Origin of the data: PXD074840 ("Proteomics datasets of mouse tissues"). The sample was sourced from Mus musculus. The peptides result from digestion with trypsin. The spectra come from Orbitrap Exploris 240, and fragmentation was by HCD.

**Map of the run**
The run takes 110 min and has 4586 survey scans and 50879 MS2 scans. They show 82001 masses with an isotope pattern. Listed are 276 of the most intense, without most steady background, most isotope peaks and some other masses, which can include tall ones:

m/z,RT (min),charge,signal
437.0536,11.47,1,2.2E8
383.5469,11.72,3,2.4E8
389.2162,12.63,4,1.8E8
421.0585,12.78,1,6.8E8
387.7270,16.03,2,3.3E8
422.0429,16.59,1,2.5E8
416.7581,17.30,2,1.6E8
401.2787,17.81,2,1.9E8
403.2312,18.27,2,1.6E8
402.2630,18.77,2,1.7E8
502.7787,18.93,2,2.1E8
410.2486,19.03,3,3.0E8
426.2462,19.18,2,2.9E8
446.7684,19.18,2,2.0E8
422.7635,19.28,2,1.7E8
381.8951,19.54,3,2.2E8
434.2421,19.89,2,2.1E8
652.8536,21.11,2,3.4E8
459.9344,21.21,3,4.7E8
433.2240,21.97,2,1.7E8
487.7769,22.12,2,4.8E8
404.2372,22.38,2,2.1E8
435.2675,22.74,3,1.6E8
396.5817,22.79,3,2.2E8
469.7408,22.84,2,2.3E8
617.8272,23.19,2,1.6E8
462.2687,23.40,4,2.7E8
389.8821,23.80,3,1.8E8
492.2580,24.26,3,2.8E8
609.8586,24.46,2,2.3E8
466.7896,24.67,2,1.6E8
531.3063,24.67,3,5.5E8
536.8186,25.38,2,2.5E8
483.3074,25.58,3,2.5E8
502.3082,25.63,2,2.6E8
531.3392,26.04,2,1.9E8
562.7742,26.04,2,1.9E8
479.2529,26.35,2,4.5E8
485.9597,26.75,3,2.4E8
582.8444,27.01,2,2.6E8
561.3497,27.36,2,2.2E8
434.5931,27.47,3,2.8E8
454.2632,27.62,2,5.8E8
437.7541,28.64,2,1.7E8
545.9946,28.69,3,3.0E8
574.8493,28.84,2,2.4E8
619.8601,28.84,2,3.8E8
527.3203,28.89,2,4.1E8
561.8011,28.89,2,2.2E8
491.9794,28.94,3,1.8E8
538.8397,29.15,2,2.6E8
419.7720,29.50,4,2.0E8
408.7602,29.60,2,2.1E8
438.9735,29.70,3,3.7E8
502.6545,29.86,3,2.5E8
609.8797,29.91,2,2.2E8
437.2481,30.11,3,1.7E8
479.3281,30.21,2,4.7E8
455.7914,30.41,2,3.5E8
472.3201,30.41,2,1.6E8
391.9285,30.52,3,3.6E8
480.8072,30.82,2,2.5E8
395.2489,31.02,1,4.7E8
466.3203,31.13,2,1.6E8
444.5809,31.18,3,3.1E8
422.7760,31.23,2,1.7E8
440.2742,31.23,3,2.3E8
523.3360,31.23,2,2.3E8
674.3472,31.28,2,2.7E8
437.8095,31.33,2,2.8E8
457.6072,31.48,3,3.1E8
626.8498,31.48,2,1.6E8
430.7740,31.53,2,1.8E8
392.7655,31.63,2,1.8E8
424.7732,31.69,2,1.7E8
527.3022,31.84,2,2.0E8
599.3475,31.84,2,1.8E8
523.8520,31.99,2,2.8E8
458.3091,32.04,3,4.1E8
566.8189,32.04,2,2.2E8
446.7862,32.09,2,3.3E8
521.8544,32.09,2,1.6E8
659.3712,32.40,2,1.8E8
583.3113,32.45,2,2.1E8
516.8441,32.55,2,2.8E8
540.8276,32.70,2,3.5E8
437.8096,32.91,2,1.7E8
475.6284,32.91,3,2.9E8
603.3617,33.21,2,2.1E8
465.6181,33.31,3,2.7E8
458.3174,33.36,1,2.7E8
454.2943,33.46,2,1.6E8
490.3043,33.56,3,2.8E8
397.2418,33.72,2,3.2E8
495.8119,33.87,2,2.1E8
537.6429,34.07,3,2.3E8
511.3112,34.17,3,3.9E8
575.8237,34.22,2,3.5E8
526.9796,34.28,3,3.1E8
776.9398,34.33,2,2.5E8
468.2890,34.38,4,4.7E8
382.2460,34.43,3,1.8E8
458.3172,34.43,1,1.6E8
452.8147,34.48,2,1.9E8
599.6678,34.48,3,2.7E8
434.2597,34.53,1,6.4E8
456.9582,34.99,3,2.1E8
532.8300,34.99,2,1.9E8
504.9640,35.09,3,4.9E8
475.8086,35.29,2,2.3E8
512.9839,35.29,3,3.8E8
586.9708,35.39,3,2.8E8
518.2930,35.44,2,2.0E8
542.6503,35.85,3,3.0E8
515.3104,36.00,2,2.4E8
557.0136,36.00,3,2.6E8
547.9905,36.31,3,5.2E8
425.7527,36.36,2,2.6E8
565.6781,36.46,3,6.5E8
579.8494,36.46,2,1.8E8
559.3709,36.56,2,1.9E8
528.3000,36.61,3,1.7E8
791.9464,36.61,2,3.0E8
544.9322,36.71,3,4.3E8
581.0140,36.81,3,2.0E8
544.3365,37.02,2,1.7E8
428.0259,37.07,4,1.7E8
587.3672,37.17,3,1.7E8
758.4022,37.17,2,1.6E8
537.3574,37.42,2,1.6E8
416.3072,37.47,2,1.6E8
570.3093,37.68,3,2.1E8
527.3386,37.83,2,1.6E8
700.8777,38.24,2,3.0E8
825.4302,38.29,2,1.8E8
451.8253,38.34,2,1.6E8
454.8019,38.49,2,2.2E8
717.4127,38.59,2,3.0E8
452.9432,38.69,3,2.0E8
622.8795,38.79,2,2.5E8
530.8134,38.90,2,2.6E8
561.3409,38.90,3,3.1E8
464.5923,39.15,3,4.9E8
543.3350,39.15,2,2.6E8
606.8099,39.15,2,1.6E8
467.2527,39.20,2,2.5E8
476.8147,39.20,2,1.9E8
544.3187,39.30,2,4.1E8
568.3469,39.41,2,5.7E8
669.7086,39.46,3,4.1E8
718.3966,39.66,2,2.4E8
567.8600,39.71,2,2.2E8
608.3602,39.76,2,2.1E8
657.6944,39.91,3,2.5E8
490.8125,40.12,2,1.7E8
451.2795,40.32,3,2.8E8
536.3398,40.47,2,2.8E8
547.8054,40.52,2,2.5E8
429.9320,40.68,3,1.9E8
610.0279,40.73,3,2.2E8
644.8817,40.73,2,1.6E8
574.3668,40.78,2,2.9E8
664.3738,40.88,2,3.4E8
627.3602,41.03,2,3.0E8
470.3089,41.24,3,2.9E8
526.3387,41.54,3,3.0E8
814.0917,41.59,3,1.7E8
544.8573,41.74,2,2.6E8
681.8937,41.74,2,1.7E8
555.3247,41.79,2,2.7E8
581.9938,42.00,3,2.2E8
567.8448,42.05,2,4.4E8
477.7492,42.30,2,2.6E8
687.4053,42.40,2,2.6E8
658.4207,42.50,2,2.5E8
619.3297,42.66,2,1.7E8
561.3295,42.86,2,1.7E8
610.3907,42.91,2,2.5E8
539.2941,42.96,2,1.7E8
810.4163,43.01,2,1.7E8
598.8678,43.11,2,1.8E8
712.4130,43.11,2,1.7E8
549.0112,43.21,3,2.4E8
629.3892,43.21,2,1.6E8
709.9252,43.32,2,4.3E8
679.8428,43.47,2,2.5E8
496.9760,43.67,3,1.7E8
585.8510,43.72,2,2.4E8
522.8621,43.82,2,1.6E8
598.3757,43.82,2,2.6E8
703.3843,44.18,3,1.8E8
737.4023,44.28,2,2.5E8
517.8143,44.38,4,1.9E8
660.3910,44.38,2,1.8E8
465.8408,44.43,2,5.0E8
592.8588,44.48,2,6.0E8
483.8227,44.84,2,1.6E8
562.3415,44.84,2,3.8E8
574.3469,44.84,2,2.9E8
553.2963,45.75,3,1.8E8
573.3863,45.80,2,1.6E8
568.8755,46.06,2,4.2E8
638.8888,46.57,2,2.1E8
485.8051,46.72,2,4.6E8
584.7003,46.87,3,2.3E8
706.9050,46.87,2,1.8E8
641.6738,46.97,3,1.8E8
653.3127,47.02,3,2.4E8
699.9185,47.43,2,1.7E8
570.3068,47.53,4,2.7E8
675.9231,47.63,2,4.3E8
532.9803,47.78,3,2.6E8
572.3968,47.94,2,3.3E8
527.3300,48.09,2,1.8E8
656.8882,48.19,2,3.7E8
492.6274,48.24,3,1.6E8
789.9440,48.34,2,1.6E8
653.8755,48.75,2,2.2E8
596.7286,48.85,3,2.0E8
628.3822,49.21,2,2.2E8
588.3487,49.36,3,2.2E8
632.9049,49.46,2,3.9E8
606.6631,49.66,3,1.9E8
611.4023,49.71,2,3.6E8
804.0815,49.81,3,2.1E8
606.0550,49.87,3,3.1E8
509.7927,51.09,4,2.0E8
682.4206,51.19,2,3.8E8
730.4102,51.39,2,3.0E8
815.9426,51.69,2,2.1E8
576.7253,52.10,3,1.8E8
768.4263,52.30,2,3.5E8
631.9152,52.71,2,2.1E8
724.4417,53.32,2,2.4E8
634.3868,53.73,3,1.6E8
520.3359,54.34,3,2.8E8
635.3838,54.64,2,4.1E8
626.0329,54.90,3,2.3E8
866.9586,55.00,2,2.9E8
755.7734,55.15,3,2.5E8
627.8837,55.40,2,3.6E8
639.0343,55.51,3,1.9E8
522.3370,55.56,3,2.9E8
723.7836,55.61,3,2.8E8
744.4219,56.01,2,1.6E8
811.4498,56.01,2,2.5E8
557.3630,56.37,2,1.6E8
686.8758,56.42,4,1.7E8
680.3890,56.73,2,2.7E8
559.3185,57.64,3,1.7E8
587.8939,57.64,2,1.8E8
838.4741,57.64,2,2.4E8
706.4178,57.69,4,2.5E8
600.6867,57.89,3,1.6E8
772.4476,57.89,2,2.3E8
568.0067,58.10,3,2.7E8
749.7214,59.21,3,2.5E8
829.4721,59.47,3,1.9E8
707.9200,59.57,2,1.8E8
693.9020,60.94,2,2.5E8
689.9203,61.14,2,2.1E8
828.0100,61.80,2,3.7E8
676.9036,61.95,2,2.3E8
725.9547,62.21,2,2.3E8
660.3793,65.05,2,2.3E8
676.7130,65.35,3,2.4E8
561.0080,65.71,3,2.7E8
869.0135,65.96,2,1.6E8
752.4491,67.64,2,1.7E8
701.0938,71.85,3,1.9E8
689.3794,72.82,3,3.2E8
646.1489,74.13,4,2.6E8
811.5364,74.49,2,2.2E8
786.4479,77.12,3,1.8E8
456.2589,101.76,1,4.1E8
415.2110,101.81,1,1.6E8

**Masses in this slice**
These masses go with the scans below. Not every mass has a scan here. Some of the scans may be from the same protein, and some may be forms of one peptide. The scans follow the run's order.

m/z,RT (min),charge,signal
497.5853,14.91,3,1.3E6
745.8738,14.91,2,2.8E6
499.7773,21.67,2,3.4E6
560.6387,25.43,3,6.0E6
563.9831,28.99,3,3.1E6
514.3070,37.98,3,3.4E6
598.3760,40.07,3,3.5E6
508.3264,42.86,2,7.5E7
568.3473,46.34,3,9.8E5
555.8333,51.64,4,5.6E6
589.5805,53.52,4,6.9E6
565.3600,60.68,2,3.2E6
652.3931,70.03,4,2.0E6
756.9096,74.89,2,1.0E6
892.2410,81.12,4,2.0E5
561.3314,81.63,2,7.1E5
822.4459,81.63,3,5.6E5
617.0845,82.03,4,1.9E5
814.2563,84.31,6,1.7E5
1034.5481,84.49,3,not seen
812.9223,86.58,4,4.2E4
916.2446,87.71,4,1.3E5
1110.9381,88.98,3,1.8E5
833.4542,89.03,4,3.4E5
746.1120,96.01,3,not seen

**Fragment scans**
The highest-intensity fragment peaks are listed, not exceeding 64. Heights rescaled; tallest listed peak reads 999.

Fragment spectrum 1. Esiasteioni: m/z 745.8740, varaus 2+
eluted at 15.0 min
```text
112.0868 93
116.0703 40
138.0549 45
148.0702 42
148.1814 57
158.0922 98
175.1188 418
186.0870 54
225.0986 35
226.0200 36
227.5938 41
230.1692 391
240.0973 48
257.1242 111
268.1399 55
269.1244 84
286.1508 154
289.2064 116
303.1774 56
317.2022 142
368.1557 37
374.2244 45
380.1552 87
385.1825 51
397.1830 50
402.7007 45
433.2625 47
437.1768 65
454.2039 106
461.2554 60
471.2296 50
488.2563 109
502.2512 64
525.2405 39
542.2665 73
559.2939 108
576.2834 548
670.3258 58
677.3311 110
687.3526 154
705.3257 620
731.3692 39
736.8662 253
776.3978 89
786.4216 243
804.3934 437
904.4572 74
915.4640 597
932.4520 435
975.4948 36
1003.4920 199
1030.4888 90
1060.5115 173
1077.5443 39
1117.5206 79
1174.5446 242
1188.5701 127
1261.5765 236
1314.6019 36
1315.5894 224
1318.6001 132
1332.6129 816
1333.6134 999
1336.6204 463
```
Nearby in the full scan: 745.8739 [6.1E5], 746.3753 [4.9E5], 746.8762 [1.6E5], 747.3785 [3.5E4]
Matched peaks:
- y1, 175.1188
- y2, 303.1774
- y4, 488.2563
- y5, 559.2939
- y6, 687.3526
- y7, 786.4216
- y8, 915.4640
- y9, 1030.4888
- y10, 1117.5206
- y11, 1174.5446
- b1, 317.2022
- b2, 374.2244
- b3, 461.2554
- b4, 576.2834
- b5, 705.3257
- b6, 804.3934
- b7, 932.4520
- b8, 1003.4920
- b9, 1060.5115
- b10, 1188.5701
- y1-NH3, 158.0922
- y2-NH3, 286.1508
- y4-NH3, 471.2296
- y5-NH3, 542.2665
- y6-NH3, 670.3258
- a1, 289.2064
- a3, 433.2625
- a5, 677.3311
- a6, 776.3978
- a7, 904.4572
- a8, 975.4948
- parent-H2O^2, 736.8662
- int. GQ, 186.0870
- int. QQ, 257.1242
- int. QAGQ, 385.1825
- imm R-NH3, 112.0868
- cleaved tag, 230.1692
Interpretation: [+229.1629]-SGSDEVQAGQQR (99%)

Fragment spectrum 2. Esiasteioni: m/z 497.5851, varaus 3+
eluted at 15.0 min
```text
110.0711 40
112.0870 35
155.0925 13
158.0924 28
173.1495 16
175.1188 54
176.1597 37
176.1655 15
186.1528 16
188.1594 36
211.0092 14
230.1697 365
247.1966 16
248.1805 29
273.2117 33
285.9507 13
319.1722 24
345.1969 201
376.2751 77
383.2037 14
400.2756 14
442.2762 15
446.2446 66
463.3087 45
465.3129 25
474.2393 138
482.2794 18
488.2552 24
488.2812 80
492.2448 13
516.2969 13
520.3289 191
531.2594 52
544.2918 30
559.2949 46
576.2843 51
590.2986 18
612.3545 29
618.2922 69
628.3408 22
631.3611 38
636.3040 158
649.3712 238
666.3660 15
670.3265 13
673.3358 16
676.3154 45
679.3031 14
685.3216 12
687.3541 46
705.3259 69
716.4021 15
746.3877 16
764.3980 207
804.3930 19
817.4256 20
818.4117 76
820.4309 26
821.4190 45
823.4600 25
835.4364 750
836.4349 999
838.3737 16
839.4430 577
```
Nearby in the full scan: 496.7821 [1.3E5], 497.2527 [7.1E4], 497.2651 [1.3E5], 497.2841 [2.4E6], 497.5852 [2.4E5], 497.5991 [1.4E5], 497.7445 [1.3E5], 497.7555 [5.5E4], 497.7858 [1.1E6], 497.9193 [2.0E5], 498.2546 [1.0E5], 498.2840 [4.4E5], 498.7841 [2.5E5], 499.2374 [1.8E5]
The same neutral mass as scan 1, in a different charge state and at about the same time. Recurring here: scan 1's b4, b5, b6, y1, y4, y5 and y6.
Matched peaks:
- y1, 175.1188
- y4, 488.2552
- y5, 559.2949
- y6, 687.3541
- b4, 576.2843
- b5, 705.3259
- b6, 804.3930
- y1-NH3, 158.0924
- y6-NH3, 670.3265
- imm R-NH3, 112.0870
- cleaved tag, 230.1697
Interpretation: [+229.1629]-SGSDEVQAGQQR (90%)

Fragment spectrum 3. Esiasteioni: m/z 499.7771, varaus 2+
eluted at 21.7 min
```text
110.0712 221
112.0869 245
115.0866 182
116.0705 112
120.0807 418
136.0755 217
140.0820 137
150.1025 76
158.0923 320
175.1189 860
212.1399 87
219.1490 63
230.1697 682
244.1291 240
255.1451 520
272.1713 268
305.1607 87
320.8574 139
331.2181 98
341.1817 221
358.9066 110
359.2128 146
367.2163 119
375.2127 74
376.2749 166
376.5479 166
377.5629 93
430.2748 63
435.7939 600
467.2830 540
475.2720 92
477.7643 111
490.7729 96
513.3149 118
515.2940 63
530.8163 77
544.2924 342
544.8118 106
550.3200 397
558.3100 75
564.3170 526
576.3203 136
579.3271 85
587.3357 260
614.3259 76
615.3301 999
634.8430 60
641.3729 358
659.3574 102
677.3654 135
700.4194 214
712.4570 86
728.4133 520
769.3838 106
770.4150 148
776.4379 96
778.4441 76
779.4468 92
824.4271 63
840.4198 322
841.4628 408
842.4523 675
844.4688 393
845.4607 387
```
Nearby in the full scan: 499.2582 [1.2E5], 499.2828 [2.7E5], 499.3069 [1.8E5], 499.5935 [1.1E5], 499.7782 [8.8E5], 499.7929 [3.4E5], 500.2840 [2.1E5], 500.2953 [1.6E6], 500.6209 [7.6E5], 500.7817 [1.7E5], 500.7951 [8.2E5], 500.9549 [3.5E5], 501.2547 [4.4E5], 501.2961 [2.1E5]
Matched peaks:
- y1, 175.1189
- b3, 475.2720
- b4, 576.3203
- b5, 677.3654
- b6, 824.4271
- y1-NH3, 158.0923
- y2-NH3, 305.1607
- b4-H2O, 558.3100
- b5-H2O, 659.3574
- parent-H2O^2, 490.7729
- imm R-NH3, 112.0869
- imm F, 120.0807
- cleaved tag, 230.1697
Interpretation: [+229.1629]-SSATTFR (95%)

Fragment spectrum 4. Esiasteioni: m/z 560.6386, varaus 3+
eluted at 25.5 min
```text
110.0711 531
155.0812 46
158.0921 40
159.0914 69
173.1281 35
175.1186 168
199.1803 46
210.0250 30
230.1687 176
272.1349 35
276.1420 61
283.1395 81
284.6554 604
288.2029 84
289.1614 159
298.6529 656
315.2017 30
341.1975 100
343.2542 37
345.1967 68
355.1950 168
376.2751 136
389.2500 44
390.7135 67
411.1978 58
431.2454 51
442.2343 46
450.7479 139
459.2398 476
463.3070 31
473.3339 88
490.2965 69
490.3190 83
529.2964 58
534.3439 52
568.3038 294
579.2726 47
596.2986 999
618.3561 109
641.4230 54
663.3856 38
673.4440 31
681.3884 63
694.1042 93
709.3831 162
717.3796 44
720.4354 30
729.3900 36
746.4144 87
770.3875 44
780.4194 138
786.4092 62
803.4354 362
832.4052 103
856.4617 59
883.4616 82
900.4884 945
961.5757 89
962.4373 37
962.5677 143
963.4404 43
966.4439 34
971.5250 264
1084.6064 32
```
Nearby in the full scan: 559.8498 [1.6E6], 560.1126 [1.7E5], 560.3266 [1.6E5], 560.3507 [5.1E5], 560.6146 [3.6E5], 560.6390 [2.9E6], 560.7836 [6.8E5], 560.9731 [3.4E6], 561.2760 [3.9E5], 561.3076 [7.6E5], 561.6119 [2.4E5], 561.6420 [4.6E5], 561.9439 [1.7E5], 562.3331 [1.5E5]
Matched peaks:
- y1, 175.1186
- y2, 288.2029
- y3, 389.2500
- y4, 490.2965
- y5, 618.3561
- y6, 746.4144
- y7, 803.4354
- y8, 900.4884
- y8^2, 450.7479
- y9, 971.5250
- y10, 1084.6064
- b1, 345.1967
- b2, 459.2398
- b3, 596.2986
- b3^2, 298.6529
- b4, 709.3831
- b4^2, 355.1950
- b5, 780.4194
- b5^2, 390.7135
- y1-NH3, 158.0921
- y6-NH3, 729.3900
- y7-NH3, 786.4092
- y8-NH3, 883.4616
- y8-NH3^2, 442.2343
- b3-NH3, 579.2726
- a2, 431.2454
- a3, 568.3038
- a4, 681.3884
- int. PG, 155.0812
- int. PGQ, 283.1395
- int. PGQQ, 411.1978
- imm H, 110.0711
- cleaved tag, 230.1687
Interpretation: [+229.1629]-DNHLAPGQQTTLR (99%)

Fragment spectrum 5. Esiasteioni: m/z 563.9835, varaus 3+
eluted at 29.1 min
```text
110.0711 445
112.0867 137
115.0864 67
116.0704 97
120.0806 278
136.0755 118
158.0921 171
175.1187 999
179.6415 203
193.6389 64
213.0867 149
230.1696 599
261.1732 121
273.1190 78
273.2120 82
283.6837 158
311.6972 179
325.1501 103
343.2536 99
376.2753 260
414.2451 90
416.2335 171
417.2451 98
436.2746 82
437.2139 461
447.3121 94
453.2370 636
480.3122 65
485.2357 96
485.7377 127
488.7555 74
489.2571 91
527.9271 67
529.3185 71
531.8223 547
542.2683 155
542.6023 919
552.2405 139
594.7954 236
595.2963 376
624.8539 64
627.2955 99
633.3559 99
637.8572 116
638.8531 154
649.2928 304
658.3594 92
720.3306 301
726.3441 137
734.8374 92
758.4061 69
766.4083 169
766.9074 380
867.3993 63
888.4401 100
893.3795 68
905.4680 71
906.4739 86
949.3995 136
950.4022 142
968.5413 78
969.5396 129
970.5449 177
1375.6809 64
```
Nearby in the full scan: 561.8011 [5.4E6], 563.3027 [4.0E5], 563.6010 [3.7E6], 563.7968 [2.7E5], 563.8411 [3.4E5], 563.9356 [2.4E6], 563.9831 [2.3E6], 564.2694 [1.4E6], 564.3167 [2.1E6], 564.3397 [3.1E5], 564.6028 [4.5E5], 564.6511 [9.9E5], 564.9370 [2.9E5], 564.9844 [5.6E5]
Matched peaks:
- y1, 175.1187
- y4, 414.2451
- y9^2, 637.8572
- b2, 416.2335
- b3, 529.3185
- b4, 658.3594
- b7^2, 638.8531
- y1-NH3, 158.0921
- a1, 273.2120
- imm R-NH3, 112.0867
- cleaved tag, 230.1696
Interpretation: [+229.1629]-ADLEC[+57.0215]TK[+229.1629]PAAR (98%)
Likely interfering peptide: [+229.1629]-RYTM[+15.9949]GDAPDFDR (3+, m/z 563.60): y3 437.2139, y4 552.2405, y5 649.2928, y6 720.3306

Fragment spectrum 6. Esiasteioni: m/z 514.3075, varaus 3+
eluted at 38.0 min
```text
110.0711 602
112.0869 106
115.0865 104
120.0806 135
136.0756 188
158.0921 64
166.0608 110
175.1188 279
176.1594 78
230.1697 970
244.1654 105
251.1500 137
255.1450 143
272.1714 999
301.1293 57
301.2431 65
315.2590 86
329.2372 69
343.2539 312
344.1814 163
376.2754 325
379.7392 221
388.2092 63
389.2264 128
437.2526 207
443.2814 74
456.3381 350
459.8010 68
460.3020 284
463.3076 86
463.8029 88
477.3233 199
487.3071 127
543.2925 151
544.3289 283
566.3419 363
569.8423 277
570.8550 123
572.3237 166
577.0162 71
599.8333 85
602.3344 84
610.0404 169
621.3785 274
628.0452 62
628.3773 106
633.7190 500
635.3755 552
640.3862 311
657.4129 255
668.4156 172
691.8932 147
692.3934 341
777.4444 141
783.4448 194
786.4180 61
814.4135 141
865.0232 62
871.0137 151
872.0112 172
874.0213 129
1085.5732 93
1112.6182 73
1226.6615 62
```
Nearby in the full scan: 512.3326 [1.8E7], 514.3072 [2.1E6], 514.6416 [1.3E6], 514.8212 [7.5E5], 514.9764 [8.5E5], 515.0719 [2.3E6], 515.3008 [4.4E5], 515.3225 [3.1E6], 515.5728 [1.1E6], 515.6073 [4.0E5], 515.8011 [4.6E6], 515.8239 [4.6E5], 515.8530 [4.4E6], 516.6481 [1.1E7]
Matched peaks:
- y1, 175.1188
- y2, 272.1714
- y4^2, 379.7392
- y5^2, 437.2526
- y7, 1085.5732
- y7^2, 543.2925
- y8^2, 599.8333
- b1, 343.2539
- b2, 456.3381
- b4, 668.4156
- b5, 783.4448
- b6^2, 570.8550
- b7^2, 635.3755
- y1-NH3, 158.0921
- y2-NH3, 255.1450
- a1, 315.2590
- int. DK[+229.1629]E, 602.3344
- int. PDDK[+229.1629]E, 814.4135
- imm R-NH3, 112.0869
- cleaved tag, 230.1697
Interpretation: [+229.1629]-LLPDDK[+229.1629]EPR (90%); else [+229.1629]-ILPDDK[+229.1629]EPR (10%)

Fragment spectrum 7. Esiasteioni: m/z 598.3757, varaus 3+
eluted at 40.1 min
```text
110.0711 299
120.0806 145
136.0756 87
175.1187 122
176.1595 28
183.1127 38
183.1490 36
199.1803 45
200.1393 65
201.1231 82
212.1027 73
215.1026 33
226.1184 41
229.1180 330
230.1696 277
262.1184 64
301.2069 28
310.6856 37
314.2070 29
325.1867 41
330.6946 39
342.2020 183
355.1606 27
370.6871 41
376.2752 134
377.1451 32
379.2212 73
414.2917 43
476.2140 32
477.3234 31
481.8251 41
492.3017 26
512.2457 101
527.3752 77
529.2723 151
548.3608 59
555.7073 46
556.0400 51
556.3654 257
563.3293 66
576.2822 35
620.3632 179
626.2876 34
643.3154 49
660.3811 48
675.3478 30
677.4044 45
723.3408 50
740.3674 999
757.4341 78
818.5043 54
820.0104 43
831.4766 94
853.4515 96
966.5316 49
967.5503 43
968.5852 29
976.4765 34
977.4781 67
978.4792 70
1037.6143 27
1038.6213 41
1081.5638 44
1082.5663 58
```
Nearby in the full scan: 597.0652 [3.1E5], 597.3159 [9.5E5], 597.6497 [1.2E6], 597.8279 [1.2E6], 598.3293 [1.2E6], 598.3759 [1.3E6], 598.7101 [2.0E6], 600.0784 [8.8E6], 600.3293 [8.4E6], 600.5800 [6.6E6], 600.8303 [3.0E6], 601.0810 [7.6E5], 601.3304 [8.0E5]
Matched peaks:
- y1, 376.2752
- y6, 831.4766
- b2, 492.3017
- b4^2, 481.8251
- imm Y, 136.0756
- cleaved tag, 230.1696
Interpretation: [+229.1629]-YVLK[+229.1629]PATEGK[+229.1629] (90%)

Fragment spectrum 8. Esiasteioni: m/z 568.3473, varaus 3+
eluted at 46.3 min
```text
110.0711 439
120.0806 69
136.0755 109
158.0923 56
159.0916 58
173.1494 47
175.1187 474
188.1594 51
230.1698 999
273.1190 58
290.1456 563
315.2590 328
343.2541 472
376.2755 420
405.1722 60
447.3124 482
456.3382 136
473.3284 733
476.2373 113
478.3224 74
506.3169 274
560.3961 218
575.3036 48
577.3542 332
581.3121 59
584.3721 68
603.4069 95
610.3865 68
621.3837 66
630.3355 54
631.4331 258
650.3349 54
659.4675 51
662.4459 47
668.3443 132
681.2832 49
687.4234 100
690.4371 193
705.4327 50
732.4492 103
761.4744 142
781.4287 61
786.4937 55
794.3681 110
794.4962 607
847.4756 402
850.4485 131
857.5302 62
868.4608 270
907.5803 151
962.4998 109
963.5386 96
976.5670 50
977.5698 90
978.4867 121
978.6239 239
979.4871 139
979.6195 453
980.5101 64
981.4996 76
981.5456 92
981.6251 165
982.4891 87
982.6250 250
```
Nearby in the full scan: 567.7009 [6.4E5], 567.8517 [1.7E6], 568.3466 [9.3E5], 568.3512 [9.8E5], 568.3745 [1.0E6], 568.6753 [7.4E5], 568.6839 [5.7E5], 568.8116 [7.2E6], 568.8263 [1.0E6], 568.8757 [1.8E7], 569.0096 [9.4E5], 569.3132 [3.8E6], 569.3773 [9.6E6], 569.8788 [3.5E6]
Matched peaks:
- y1, 376.2755
- y2, 447.3124
- y3, 584.3721
- b5, 687.4234
- b6, 786.4937
- b7, 857.5302
- a3, 473.3284
- imm H, 110.0711
- imm Y, 136.0755
- cleaved tag, 230.1698
Interpretation: [+229.1629]-GTLSVVAVYHAK[+229.1629] (98%)

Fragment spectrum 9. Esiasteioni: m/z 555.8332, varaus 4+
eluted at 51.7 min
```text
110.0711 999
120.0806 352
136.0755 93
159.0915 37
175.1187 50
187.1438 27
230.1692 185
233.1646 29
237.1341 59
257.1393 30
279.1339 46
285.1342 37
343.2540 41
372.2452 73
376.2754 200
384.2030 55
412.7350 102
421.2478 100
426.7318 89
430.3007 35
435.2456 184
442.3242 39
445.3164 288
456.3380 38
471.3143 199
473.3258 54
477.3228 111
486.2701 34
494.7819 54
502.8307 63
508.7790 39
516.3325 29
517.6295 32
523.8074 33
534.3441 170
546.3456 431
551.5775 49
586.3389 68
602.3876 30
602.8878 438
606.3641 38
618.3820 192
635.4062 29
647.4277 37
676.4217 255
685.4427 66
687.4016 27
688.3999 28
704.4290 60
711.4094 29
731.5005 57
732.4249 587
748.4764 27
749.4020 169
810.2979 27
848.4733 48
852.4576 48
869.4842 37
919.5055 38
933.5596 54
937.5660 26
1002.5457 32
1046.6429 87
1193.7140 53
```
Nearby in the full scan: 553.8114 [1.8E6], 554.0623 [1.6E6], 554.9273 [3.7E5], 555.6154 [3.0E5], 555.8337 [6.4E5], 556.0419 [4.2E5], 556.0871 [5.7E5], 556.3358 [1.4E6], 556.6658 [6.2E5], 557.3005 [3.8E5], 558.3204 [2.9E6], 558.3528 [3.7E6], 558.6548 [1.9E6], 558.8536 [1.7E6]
Matched peaks:
- y1, 376.2754
- y4^2, 445.3164
- y5^2, 502.8307
- y6^2, 546.3456
- y7^2, 602.8878
- y8^2, 676.4217
- b2, 372.2452
- b3, 471.3143
- b4, 618.3820
- b5, 732.4249
- b6, 869.4842
- b6^2, 435.2456
- b7^2, 508.7790
- b6-NH3, 852.4576
- b6-NH3^2, 426.7318
- a5, 704.4290
- parent-NH3^4, 551.5775
- int. HF-CO, 257.1393
- int. HF, 285.1342
- imm H, 110.0711
- imm F, 120.0806
- cleaved tag, 230.1692
Interpretation: [+229.1629]-AAVFNHFISDGVK[+229.1629]K[+229.1629] (99%)

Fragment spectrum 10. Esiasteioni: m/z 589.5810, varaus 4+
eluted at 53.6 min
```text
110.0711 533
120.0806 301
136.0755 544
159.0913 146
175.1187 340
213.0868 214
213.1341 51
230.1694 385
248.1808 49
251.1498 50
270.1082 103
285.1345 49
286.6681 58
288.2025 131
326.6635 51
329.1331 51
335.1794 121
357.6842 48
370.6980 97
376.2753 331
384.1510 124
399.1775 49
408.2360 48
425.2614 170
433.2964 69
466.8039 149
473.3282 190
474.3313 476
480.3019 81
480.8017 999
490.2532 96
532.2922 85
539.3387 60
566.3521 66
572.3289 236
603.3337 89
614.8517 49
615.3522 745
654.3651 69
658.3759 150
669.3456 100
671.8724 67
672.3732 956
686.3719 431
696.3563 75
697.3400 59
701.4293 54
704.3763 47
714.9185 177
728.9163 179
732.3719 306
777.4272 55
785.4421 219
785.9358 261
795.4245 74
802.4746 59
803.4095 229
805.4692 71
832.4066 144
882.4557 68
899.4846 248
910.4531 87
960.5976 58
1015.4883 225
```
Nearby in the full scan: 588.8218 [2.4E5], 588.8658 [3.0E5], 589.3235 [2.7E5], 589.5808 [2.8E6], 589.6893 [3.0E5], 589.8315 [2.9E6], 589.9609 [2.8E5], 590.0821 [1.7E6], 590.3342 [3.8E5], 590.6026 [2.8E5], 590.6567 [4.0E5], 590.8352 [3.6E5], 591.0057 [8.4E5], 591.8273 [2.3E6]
Matched peaks:
- y1, 175.1187
- y2, 288.2025
- y3, 425.2614
- y3^2, 213.1341
- y4, 572.3289
- y4^2, 286.6681
- y5, 686.3719
- y6, 785.4421
- y7, 899.4846
- b2, 490.2532
- b3, 603.3337
- b4, 960.5976
- b4^2, 480.8017
- b7^2, 615.3522
- b8^2, 672.3732
- b9^2, 728.9163
- b10^2, 785.9358
- y3-NH3, 408.2360
- y5-NH3, 669.3456
- y5-NH3^2, 335.1794
- y7-NH3, 882.4557
- b10-NH3^2, 777.4272
- int. HL, 251.1498
- int. PGD, 270.1082
- int. FH, 285.1345
- int. PGDN, 384.1510
- int. NFH, 399.1775
- imm H, 110.0711
- imm F, 120.0806
- cleaved tag, 230.1694
Interpretation: [+229.1629]-MELK[+229.1629]PGDNLNVNFHLR (99%)

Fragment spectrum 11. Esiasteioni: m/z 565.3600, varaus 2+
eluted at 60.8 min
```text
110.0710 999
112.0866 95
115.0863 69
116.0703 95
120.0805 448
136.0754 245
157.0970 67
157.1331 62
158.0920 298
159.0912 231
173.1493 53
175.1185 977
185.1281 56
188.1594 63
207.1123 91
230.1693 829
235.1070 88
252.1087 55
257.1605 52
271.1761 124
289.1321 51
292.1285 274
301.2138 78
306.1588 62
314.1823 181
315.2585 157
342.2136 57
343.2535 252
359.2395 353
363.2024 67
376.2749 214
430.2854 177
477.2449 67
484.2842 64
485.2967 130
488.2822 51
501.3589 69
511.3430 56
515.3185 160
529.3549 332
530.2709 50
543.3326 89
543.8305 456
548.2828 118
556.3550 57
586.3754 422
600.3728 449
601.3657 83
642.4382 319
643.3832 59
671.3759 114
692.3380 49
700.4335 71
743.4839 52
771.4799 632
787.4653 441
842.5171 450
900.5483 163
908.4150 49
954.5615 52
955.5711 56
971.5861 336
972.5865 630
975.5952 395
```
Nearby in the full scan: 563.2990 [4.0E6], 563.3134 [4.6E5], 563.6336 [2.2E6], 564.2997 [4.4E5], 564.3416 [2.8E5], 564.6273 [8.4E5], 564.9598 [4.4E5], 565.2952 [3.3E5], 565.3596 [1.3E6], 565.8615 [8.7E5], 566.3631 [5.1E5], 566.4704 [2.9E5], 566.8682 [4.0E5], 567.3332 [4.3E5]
Matched peaks:
- y1, 175.1185
- y3, 359.2395
- y4, 488.2822
- y5, 601.3657
- y6, 700.4335
- y7, 787.4653
- b1, 343.2535
- b2, 430.2854
- b3, 529.3549
- b4, 642.4382
- b5, 771.4799
- b6, 842.5171
- y1-NH3, 158.0920
- y2-NH3, 271.1761
- y3-NH3, 342.2136
- b3-H2O, 511.3430
- a1, 315.2585
- a3, 501.3589
- a5, 743.4839
- parent-H2O^2, 556.3550
- imm R-NH3, 112.0866
- cleaved tag, 230.1693
Interpretation: [+229.1629]-ISVLEALR (99%)

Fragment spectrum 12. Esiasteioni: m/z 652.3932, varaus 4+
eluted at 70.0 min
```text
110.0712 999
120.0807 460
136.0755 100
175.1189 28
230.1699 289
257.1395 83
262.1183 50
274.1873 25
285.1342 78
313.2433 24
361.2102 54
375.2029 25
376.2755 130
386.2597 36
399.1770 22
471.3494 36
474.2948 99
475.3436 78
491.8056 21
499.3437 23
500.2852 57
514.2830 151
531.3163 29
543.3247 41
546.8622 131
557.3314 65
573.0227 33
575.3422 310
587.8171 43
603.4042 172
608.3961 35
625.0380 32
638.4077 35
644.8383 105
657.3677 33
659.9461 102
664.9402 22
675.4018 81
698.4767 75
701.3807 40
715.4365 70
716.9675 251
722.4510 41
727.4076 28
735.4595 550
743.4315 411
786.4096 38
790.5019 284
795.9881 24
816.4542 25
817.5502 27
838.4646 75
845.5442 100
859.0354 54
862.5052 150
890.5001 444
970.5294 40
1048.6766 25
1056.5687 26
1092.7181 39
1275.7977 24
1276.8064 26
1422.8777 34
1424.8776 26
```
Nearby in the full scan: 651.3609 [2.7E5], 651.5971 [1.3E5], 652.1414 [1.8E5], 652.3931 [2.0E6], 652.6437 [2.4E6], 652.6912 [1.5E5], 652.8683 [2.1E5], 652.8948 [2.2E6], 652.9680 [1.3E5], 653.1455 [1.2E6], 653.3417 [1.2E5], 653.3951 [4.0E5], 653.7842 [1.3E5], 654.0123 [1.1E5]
Matched peaks:
- y1, 376.2755
- y2, 475.3436
- y3, 638.4077
- y4, 735.4595
- y5, 1092.7181
- y5^2, 546.8622
- y6^2, 603.4042
- y7^2, 659.9461
- y8^2, 716.9675
- y9^2, 790.5019
- y10^2, 859.0354
- y10^3, 573.0227
- b1, 361.2102
- b2, 474.2948
- b3, 575.3422
- b5, 743.4315
- b6, 890.5001
- b7^2, 514.2830
- b8^2, 587.8171
- b9^2, 644.8383
- b10^2, 701.3807
- b3-H2O, 557.3314
- a5, 715.4365
- a6, 862.5052
- int. FH-CO, 257.1395
- int. FN, 262.1183
- int. FH, 285.1342
- int. FNI, 375.2029
- int. HFN, 399.1770
- int. LK[+229.1629], 471.3494
- int. NILK[+229.1629], 698.4767
- imm H, 110.0712
- imm F, 120.0807
- imm Y, 136.0755
- cleaved tag, 230.1699
Interpretation: [+229.1629]-MLTPAFHFNILK[+229.1629]PYVK[+229.1629] (99%)

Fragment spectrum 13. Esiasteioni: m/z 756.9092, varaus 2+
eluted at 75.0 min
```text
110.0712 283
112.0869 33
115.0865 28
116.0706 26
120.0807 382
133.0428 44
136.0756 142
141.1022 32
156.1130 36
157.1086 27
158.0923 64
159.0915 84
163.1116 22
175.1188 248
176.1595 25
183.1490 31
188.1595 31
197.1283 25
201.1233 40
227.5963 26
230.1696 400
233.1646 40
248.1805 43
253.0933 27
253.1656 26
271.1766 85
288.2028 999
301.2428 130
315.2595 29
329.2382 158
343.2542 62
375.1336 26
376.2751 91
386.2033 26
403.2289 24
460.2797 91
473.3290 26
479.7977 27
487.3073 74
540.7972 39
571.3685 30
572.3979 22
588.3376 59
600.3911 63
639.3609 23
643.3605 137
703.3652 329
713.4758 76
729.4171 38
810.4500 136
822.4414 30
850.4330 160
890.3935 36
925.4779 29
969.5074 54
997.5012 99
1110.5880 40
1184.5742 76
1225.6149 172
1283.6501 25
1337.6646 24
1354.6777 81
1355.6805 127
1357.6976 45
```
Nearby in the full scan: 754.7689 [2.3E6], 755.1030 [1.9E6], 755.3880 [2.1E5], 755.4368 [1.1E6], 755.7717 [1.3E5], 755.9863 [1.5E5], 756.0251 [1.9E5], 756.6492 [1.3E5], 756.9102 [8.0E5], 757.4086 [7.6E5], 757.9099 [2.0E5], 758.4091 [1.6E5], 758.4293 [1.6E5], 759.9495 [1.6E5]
Matched peaks:
- y1, 175.1188
- y2, 288.2028
- y3, 403.2289
- y6, 810.4500
- y7, 925.4779
- y9, 1184.5742
- b1, 329.2382
- b2, 460.2797
- b3, 588.3376
- b4, 703.3652
- b5, 850.4330
- b6, 997.5012
- b7, 1110.5880
- b8, 1225.6149
- y1-H2O, 157.1086
- y1-NH3, 158.0923
- y2-NH3, 271.1766
- y3-NH3, 386.2033
- a1, 301.2428
- a5, 822.4414
- a6, 969.5074
- int. MQD, 375.1336
- imm R-NH3, 112.0869
- imm F, 120.0807
- cleaved tag, 230.1696
Interpretation: [+229.1629]-VMQDFFIDLR (99%)

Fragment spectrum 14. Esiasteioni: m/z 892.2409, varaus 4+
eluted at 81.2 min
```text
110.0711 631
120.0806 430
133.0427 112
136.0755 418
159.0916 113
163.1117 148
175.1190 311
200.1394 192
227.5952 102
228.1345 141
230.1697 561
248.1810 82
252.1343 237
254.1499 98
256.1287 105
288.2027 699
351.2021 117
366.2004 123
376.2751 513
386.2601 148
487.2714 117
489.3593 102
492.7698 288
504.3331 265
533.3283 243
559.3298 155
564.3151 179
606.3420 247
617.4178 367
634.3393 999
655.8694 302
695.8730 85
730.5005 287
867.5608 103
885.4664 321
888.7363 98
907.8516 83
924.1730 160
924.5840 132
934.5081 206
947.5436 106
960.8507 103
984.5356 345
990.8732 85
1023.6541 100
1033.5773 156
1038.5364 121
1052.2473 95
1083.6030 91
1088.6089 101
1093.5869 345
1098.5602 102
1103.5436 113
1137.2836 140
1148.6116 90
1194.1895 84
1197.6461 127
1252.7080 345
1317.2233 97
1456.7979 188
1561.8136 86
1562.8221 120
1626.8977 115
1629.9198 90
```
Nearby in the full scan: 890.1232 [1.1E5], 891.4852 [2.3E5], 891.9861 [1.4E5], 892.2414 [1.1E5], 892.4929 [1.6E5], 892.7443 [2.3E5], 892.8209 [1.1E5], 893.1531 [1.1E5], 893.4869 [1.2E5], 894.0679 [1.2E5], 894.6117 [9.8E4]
Matched peaks:
- y1, 175.1190
- y2, 288.2027
- y10^2, 695.8730
- b3, 559.3298
- b6, 934.5081
- b7, 1033.5773
- b15^2, 1088.6089
- b23^3, 1093.5869
- imm F, 120.0806
- cleaved tag, 230.1697
Interpretation: [+229.1629]-TLDFIDVLLLSK[+229.1629]DEDGK[+229.1629]ELSDEDIR (90%)

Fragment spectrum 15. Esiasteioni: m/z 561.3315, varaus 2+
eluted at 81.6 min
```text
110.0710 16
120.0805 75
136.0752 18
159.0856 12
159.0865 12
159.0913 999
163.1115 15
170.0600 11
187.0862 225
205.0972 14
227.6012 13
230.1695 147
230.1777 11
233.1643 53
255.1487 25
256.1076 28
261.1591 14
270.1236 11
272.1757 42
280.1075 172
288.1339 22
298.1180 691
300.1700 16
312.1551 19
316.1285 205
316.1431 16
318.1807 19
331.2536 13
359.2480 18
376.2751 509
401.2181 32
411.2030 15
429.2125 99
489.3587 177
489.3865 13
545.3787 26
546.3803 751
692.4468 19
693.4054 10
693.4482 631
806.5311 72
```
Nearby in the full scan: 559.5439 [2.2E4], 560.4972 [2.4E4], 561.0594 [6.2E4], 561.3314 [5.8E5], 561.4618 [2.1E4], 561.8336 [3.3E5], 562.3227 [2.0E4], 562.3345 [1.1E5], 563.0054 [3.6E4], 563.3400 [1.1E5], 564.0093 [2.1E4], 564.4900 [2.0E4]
Matched peaks:
- y1, 376.2751
- y2, 489.3587
- y3, 546.3803
- y4, 693.4482
- y5, 806.5311
- b2, 316.1285
- b3, 429.2125
- y1-NH3, 359.2480
- b2-H2O, 298.1180
- b3-H2O, 411.2030
- a2, 288.1339
- a3, 401.2181
- int. FG, 205.0972
- int. LF-CO, 233.1643
- int. LF, 261.1591
- int. WL-CO, 272.1757
- int. WL, 300.1700
- int. LFG, 318.1807
- imm F, 120.0805
- imm W, 159.0913
- cleaved tag, 230.1695
Interpretation: [+42.0106]-SWLFGIK[+229.1629] (99%)

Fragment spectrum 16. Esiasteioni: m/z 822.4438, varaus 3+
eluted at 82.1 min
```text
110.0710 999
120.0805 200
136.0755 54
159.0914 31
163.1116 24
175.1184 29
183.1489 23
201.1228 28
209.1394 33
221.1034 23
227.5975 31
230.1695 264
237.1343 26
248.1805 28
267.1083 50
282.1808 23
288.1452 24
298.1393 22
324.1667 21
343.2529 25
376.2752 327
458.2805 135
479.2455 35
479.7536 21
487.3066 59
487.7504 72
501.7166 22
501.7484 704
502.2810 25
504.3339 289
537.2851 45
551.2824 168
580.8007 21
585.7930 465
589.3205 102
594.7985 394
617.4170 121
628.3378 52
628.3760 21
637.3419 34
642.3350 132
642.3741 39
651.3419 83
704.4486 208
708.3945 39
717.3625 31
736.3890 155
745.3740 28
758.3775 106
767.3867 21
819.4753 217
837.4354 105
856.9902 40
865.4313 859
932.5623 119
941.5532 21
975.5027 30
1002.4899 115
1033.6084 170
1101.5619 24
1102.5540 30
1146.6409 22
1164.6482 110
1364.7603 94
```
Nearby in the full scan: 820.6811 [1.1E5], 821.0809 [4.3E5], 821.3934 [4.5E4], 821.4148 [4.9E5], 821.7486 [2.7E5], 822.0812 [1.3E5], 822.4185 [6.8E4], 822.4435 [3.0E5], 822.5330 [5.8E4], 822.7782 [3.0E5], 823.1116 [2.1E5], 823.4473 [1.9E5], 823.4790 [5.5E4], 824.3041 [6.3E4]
Matched peaks:
- y1, 376.2752
- y2, 504.3339
- y3, 617.4170
- y4, 704.4486
- y5, 819.4753
- y6, 932.5623
- y7, 1033.6084
- y8, 1164.6482
- y10, 1364.7603
- b1, 343.2529
- b2, 458.2805
- b3, 589.3205
- b4, 736.3890
- b5, 865.4313
- b6, 1002.4899
- b6^2, 501.7484
- b7, 1101.5619
- b7^2, 551.2824
- b8^2, 594.7985
- b9^2, 651.3419
- b11^2, 767.3867
- y2-NH3, 487.3066
- y8-H2O, 1146.6409
- b8-H2O^2, 585.7930
- b9-H2O^2, 642.3350
- b11-H2O^2, 758.3775
- a4, 708.3945
- a5, 837.4354
- int. SL, 201.1228
- int. HV-CO, 209.1394
- int. HV, 237.1343
- int. EH, 267.1083
- int. HVS, 324.1667
- imm H, 110.0710
- imm F, 120.0805
- cleaved tag, 230.1695
Interpretation: [+229.1629]-LDMFEHVSLMTLDSLQK[+229.1629] (99%)

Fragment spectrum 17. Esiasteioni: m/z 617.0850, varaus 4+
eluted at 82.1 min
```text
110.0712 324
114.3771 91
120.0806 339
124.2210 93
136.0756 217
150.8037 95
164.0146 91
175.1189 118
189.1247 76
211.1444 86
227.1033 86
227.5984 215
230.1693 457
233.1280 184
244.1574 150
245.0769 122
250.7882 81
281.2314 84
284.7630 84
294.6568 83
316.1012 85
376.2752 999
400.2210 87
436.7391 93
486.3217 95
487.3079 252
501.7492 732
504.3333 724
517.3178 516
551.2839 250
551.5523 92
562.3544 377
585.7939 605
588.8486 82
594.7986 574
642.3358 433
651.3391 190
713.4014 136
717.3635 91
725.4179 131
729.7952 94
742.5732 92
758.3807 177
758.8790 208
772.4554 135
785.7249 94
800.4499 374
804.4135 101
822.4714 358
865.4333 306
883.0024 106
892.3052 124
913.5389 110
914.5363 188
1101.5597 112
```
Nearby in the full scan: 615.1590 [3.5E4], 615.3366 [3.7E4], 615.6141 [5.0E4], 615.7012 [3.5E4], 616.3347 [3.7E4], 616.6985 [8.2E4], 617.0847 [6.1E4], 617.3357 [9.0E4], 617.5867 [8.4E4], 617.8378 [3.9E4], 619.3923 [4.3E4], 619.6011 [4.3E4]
The same neutral mass as scan 16, at another charge and at about the same time. The peaks in common include scan 16's b5, b6^2, b7, b7^2, b8^2, b9^2, y1 and y2.
Matched peaks:
- y1, 376.2752
- y2, 504.3333
- b5, 865.4333
- b6^2, 501.7492
- b7, 1101.5597
- b7^2, 551.2839
- b8^2, 594.7986
- b9^2, 651.3391
- y2-H2O, 486.3217
- y2-NH3, 487.3079
- y2-NH3^2, 244.1574
- b8-H2O^2, 585.7939
- b9-H2O^2, 642.3358
- b11-H2O^2, 758.3807
- imm H, 110.0712
- imm F, 120.0806
- cleaved tag, 230.1693
- b11-H2O^2 iso1, 758.8790
Interpretation: [+229.1629]-LDMFEHVSLMTLDSLQK[+229.1629] (99%)

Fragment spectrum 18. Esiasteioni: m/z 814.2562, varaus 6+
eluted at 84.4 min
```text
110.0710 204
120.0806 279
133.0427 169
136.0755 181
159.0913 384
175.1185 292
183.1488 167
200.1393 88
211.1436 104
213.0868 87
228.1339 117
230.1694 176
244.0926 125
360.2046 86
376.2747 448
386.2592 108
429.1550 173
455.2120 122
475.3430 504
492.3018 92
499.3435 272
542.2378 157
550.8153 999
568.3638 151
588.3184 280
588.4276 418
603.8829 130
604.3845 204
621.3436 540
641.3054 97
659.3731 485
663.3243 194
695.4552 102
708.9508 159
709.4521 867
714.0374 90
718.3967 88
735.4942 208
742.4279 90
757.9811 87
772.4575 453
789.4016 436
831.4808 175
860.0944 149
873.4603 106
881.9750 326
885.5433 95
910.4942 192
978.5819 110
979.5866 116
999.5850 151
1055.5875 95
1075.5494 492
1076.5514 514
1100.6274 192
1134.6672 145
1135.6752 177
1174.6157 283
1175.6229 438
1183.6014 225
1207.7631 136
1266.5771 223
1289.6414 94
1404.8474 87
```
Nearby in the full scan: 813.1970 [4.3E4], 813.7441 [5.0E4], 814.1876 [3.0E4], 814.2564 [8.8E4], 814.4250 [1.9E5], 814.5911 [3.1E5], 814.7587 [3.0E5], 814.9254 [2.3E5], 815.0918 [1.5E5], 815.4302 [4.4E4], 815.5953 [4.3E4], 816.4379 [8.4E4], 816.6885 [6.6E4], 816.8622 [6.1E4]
Matched peaks:
- y1, 175.1185
- y7, 1100.6274
- y7^2, 550.8153
- y12^2, 881.9750
- y12^3, 588.3184
- y15^3, 714.0374
- y17^2, 1183.6014
- y17^3, 789.4016
- y19^2, 1289.6414
- y19^3, 860.0944
- b2, 386.2592
- b3, 499.3435
- b4, 659.3731
- b5, 772.4575
- b6, 885.5433
- b7, 999.5850
- b14^2, 910.4942
- y12-NH3^2, 873.4603
- int. IN-CO, 200.1393
- int. PD, 213.0868
- int. IN, 228.1339
- int. EN, 244.0926
- int. PFRFD, 663.3243
- imm H, 110.0710
- imm F, 120.0806
- imm C(cam), 133.0427
- imm Y, 136.0755
- imm W, 159.0913
- cleaved tag, 230.1694
Interpretation: [+229.1629]-GVIC[+57.0215]IINIFATHHNPTVWPDPEVYDPFRFDPENIK[+229.1629]DR (90%)

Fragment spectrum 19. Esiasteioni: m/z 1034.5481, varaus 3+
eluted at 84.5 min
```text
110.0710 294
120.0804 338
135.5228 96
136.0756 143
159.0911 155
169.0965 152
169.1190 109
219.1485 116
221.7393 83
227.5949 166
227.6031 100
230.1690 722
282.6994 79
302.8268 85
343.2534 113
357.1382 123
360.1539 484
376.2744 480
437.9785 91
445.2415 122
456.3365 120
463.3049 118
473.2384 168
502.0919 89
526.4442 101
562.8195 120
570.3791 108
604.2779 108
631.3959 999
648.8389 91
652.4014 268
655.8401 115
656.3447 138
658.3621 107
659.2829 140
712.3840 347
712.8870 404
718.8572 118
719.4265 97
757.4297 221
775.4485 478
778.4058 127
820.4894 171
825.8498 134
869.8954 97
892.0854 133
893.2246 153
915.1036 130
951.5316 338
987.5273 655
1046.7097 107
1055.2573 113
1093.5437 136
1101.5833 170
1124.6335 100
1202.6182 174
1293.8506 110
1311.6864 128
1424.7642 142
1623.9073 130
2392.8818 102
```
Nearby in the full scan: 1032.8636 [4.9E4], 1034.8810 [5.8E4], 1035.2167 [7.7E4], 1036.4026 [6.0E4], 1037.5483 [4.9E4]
Matched peaks:
- y1, 376.2744
- y2, 463.3049
- y4, 631.3959
- y6, 775.4485
- y8, 987.5273
- y10, 1202.6182
- b3, 652.4014
- b5, 820.4894
- b6, 951.5316
- b9^2, 655.8401
- b10^2, 712.3840
- int. PA, 169.0965
- int. PDGS, 357.1382
- int. PFD, 360.1539
- int. PFDL, 473.2384
- int. PFDLM, 604.2779
- int. PAMPFD, 659.2829
- imm F, 120.0804
- cleaved tag, 230.1690
- b9^2 iso1, 656.3447
- b10^2 iso1, 712.8870
Interpretation: FFK[+229.1629]PAMPFDLMVFVTNPDGSPASK[+229.1629] (99%)

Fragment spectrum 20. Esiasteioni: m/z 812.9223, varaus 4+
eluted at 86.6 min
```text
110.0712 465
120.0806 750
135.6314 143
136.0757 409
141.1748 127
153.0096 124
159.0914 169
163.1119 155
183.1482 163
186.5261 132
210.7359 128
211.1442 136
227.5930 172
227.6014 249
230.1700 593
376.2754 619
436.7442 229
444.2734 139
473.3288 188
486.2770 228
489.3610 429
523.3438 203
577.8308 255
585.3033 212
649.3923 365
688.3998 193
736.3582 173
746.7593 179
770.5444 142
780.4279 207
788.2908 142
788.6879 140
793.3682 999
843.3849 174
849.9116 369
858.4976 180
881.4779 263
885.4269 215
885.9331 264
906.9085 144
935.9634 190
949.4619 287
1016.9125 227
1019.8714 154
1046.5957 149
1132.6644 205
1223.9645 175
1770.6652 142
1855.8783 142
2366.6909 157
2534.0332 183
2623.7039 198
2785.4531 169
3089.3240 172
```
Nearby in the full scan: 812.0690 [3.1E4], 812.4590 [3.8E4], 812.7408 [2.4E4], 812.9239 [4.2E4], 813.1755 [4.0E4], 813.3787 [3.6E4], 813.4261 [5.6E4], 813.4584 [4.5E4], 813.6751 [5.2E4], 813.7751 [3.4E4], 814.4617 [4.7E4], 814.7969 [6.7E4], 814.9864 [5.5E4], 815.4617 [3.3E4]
Matched peaks:
- y1, 376.2754
- y2, 489.3610
- y3, 649.3923
- y4, 780.4279
- y5, 881.4779
- b8^2, 585.3033
- b11^2, 793.3682
- b12^2, 849.9116
- b13^2, 885.4269
- b14^2, 949.4619
- imm F, 120.0806
- imm W, 159.0914
- cleaved tag, 230.1700
- b13^2 iso1, 885.9331
Interpretation: [+229.1629]-GREPEEIEWDDLAQLPFLTMC[+57.0215]IK[+229.1629] (90%)

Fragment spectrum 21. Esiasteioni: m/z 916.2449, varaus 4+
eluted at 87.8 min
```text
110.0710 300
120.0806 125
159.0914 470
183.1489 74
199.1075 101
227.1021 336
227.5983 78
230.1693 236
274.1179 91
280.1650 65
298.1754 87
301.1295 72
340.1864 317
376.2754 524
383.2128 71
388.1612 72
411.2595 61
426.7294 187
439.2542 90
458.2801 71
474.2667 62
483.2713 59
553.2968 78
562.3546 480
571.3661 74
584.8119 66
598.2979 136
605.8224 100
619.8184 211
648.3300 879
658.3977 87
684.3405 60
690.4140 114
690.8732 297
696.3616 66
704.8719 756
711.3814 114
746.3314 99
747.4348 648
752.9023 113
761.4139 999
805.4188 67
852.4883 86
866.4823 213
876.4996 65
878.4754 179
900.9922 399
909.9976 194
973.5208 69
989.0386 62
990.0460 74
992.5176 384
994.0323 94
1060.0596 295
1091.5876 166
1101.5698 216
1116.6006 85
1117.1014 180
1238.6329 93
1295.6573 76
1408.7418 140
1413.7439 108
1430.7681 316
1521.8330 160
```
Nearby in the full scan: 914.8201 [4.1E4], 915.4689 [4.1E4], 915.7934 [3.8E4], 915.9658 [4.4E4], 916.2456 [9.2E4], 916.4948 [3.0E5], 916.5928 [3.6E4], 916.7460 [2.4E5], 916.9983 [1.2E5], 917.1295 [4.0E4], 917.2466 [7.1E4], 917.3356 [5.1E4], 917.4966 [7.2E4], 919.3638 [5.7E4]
Matched peaks:
- y1, 376.2754
- y2, 562.3546
- y3, 690.4140
- y4, 747.4348
- y5, 878.4754
- y6, 992.5176
- y7, 1091.5876
- y10, 1430.7681
- b2, 458.2801
- b3, 571.3661
- b4, 658.3977
- b7, 973.5208
- b8, 1101.5698
- b9, 1238.6329
- b9^2, 619.8184
- b10, 1295.6573
- b10^2, 648.3300
- b11, 1408.7418
- b11^2, 704.8719
- b12, 1521.8330
- b12^2, 761.4139
- b14^2, 866.4823
- b15^2, 909.9976
- b17^2, 1060.0596
- b18^2, 1116.6006
- y10-NH3, 1413.7439
- b11-NH3^2, 696.3616
- b12-NH3^2, 752.9023
- b15-H2O^2, 900.9922
- b16-H2O^2, 994.0323
- int. PE-CO, 199.1075
- int. PE, 227.1021
- int. SW, 274.1179
- int. PLS-H2O, 280.1650
- int. PLS, 298.1754
- int. WN, 301.1295
- int. IPE, 340.1864
- int. SWN, 388.1612
- int. LPLS, 411.2595
- int. PELV, 439.2542
- int. PELVN, 553.2968
- int. PLSWN, 598.2979
- int. PELVNM, 684.3405
- int. PLSWNI, 711.3814
- imm H, 110.0710
- imm W, 159.0914
- cleaved tag, 230.1693
- b18^2 iso1, 1117.1014
Interpretation: [+229.1629]-DILSSNNQHGILPLSWNIPELVNMGQWK[+229.1629] (99%)

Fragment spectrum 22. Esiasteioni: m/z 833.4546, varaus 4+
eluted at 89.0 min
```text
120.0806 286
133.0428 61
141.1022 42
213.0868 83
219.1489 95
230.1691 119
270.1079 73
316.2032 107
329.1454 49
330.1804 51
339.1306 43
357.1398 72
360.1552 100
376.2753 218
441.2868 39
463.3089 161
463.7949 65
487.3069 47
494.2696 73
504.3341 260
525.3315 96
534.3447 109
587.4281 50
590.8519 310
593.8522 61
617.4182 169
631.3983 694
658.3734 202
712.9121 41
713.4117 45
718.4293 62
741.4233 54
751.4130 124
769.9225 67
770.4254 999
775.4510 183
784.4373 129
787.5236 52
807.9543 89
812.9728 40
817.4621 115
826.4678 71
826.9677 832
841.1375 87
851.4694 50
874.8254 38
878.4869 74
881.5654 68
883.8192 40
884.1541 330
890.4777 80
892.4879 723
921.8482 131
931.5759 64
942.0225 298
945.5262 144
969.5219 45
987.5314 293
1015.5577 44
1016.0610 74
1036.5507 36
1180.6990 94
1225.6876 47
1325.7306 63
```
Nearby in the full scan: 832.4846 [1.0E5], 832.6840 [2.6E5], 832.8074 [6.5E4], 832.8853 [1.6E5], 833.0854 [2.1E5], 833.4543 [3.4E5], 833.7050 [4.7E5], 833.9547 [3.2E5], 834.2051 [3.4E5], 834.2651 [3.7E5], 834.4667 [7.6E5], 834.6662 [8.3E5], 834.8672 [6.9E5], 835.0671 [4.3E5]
Relative to scan 19, the neutral mass is about 229.17 Da heavier. Shared peaks include scan 19's y1, y2, y4, y6 and y8. Shifted by that mass, divided by the ion's charge: scan 19's b3 to 881.5654, b6 to 1180.6990, b9^2 to 770.4254, b10^2 to 826.9677.
Matched peaks:
- y1, 376.2753
- y2, 463.3089
- y3, 534.3447
- y4, 631.3983
- y4^2, 316.2032
- y5, 718.4293
- y6, 775.4510
- y7, 890.4777
- y8, 987.5314
- y8^2, 494.2696
- b3, 881.5654
- b3^2, 441.2868
- b5^2, 525.3315
- b6, 1180.6990
- b6^2, 590.8519
- b8^2, 712.9121
- b9^2, 770.4254
- b10^2, 826.9677
- b11^2, 892.4879
- b12^2, 942.0225
- b13^2, 1015.5577
- y8-H2O, 969.5219
- int. PD, 213.0868
- int. PDG, 270.1079
- int. PDGS, 357.1398
- int. PFD, 360.1552
- imm F, 120.0806
- cleaved tag, 230.1691
- b8^2 iso1, 713.4117
- b13^2 iso1, 1016.0610
Interpretation: [+229.1629]-FFK[+229.1629]PAMPFDLMVFVTNPDGSPASK[+229.1629] (99%)

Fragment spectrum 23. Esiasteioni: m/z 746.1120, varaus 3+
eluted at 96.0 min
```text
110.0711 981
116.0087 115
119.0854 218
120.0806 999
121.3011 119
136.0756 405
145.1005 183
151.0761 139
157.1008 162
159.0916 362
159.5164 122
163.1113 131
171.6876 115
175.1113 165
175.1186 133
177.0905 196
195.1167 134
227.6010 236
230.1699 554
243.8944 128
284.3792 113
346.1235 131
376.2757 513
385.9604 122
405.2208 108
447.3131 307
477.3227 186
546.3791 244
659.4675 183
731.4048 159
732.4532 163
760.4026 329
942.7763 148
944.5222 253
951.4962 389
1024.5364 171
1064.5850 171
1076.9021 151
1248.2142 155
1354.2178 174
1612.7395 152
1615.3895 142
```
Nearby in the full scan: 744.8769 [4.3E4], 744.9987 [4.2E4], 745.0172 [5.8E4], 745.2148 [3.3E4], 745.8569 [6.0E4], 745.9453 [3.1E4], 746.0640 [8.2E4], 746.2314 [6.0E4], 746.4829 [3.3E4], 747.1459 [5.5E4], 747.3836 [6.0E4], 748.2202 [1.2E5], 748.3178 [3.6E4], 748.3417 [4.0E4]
Matched peaks:
- y1, 376.2757
- y2, 447.3131
- y3, 546.3791
- y4, 659.4675
- b7, 951.4962
- b8, 1064.5850
- imm Y, 136.0756
- cleaved tag, 230.1699
Interpretation: [+229.1629]-SSEYIAAILELSALVAK[+229.1629] (90%)

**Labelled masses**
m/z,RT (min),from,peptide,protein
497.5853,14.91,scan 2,[+229.1629]-SGSDEVQAGQQR,C3
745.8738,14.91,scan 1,[+229.1629]-SGSDEVQAGQQR,C3
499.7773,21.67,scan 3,[+229.1629]-SSATTFR,C3
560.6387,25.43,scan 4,[+229.1629]-DNHLAPGQQTTLR,C3
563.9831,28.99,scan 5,[+229.1629]-ADLEC[+57.0215]TK[+229.1629]PAAR,C3
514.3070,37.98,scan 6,[+229.1629]-LLPDDK[+229.1629]EPR,Cyp4f14
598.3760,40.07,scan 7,[+229.1629]-YVLK[+229.1629]PATEGK[+229.1629],Atad3a
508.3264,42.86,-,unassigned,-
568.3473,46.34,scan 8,[+229.1629]-GTLSVVAVYHAK[+229.1629],C3
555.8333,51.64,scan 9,[+229.1629]-AAVFNHFISDGVK[+229.1629]K[+229.1629],C3
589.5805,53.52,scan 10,[+229.1629]-MELK[+229.1629]PGDNLNVNFHLR,C3
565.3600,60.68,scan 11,[+229.1629]-ISVLEALR,Atad3a
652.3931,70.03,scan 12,[+229.1629]-MLTPAFHFNILK[+229.1629]PYVK[+229.1629],Cyp4f14 (or a close relative)
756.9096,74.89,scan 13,[+229.1629]-VMQDFFIDLR,C3
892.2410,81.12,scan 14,[+229.1629]-TLDFIDVLLLSK[+229.1629]DEDGK[+229.1629]ELSDEDIR,Cyp4f14
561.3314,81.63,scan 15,[+42.0106]-SWLFGIK[+229.1629],Atad3a
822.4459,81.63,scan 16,[+229.1629]-LDMFEHVSLMTLDSLQK[+229.1629],Cyp4f14
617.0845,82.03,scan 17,[+229.1629]-LDMFEHVSLMTLDSLQK[+229.1629],Cyp4f14
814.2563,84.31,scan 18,[+229.1629]-GVIC[+57.0215]IINIFATHHNPTVWPDPEVYDPFRFDPENIK[+229.1629]DR,a variant or close relative of Cyp4f14
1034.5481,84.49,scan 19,FFK[+229.1629]PAMPFDLMVFVTNPDGSPASK[+229.1629],C3
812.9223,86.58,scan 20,[+229.1629]-GREPEEIEWDDLAQLPFLTMC[+57.0215]IK[+229.1629],Cyp4f14
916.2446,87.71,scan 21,[+229.1629]-DILSSNNQHGILPLSWNIPELVNMGQWK[+229.1629],C3
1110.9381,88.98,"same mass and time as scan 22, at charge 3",[+229.1629]-FFK[+229.1629]PAMPFDLMVFVTNPDGSPASK[+229.1629],C3
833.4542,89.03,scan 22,[+229.1629]-FFK[+229.1629]PAMPFDLMVFVTNPDGSPASK[+229.1629],C3
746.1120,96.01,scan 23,[+229.1629]-SSEYIAAILELSALVAK[+229.1629],Cyp4f14

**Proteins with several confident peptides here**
- Scans 1, 2, 3, 4, 5, 8, 9, 10, 13, 19, 21 and 22: 10 peptides of Complement C3 (C3, P01027). These scans cover residues 179-206, 364-387, 463-478, 571-583, 657-667, 825-834, 914-927, 1304-1310, 1340-1351 and 1571-1582 of its 1663 residues.
- Scans 6, 12, 14, 16, 17, 18, 20 and 23: 7 peptides of Leukotriene-B4 omega-hydroxylase 3 (Cyp4f14, Q9EP75) or of its close relatives.
- Scans 7, 11 and 15: 3 peptides of ATPase family AAA domain-containing protein 3A (Atad3a, Q925I1). These scans cover residues 2-8, 290-297 and 491-500 of its 591 residues.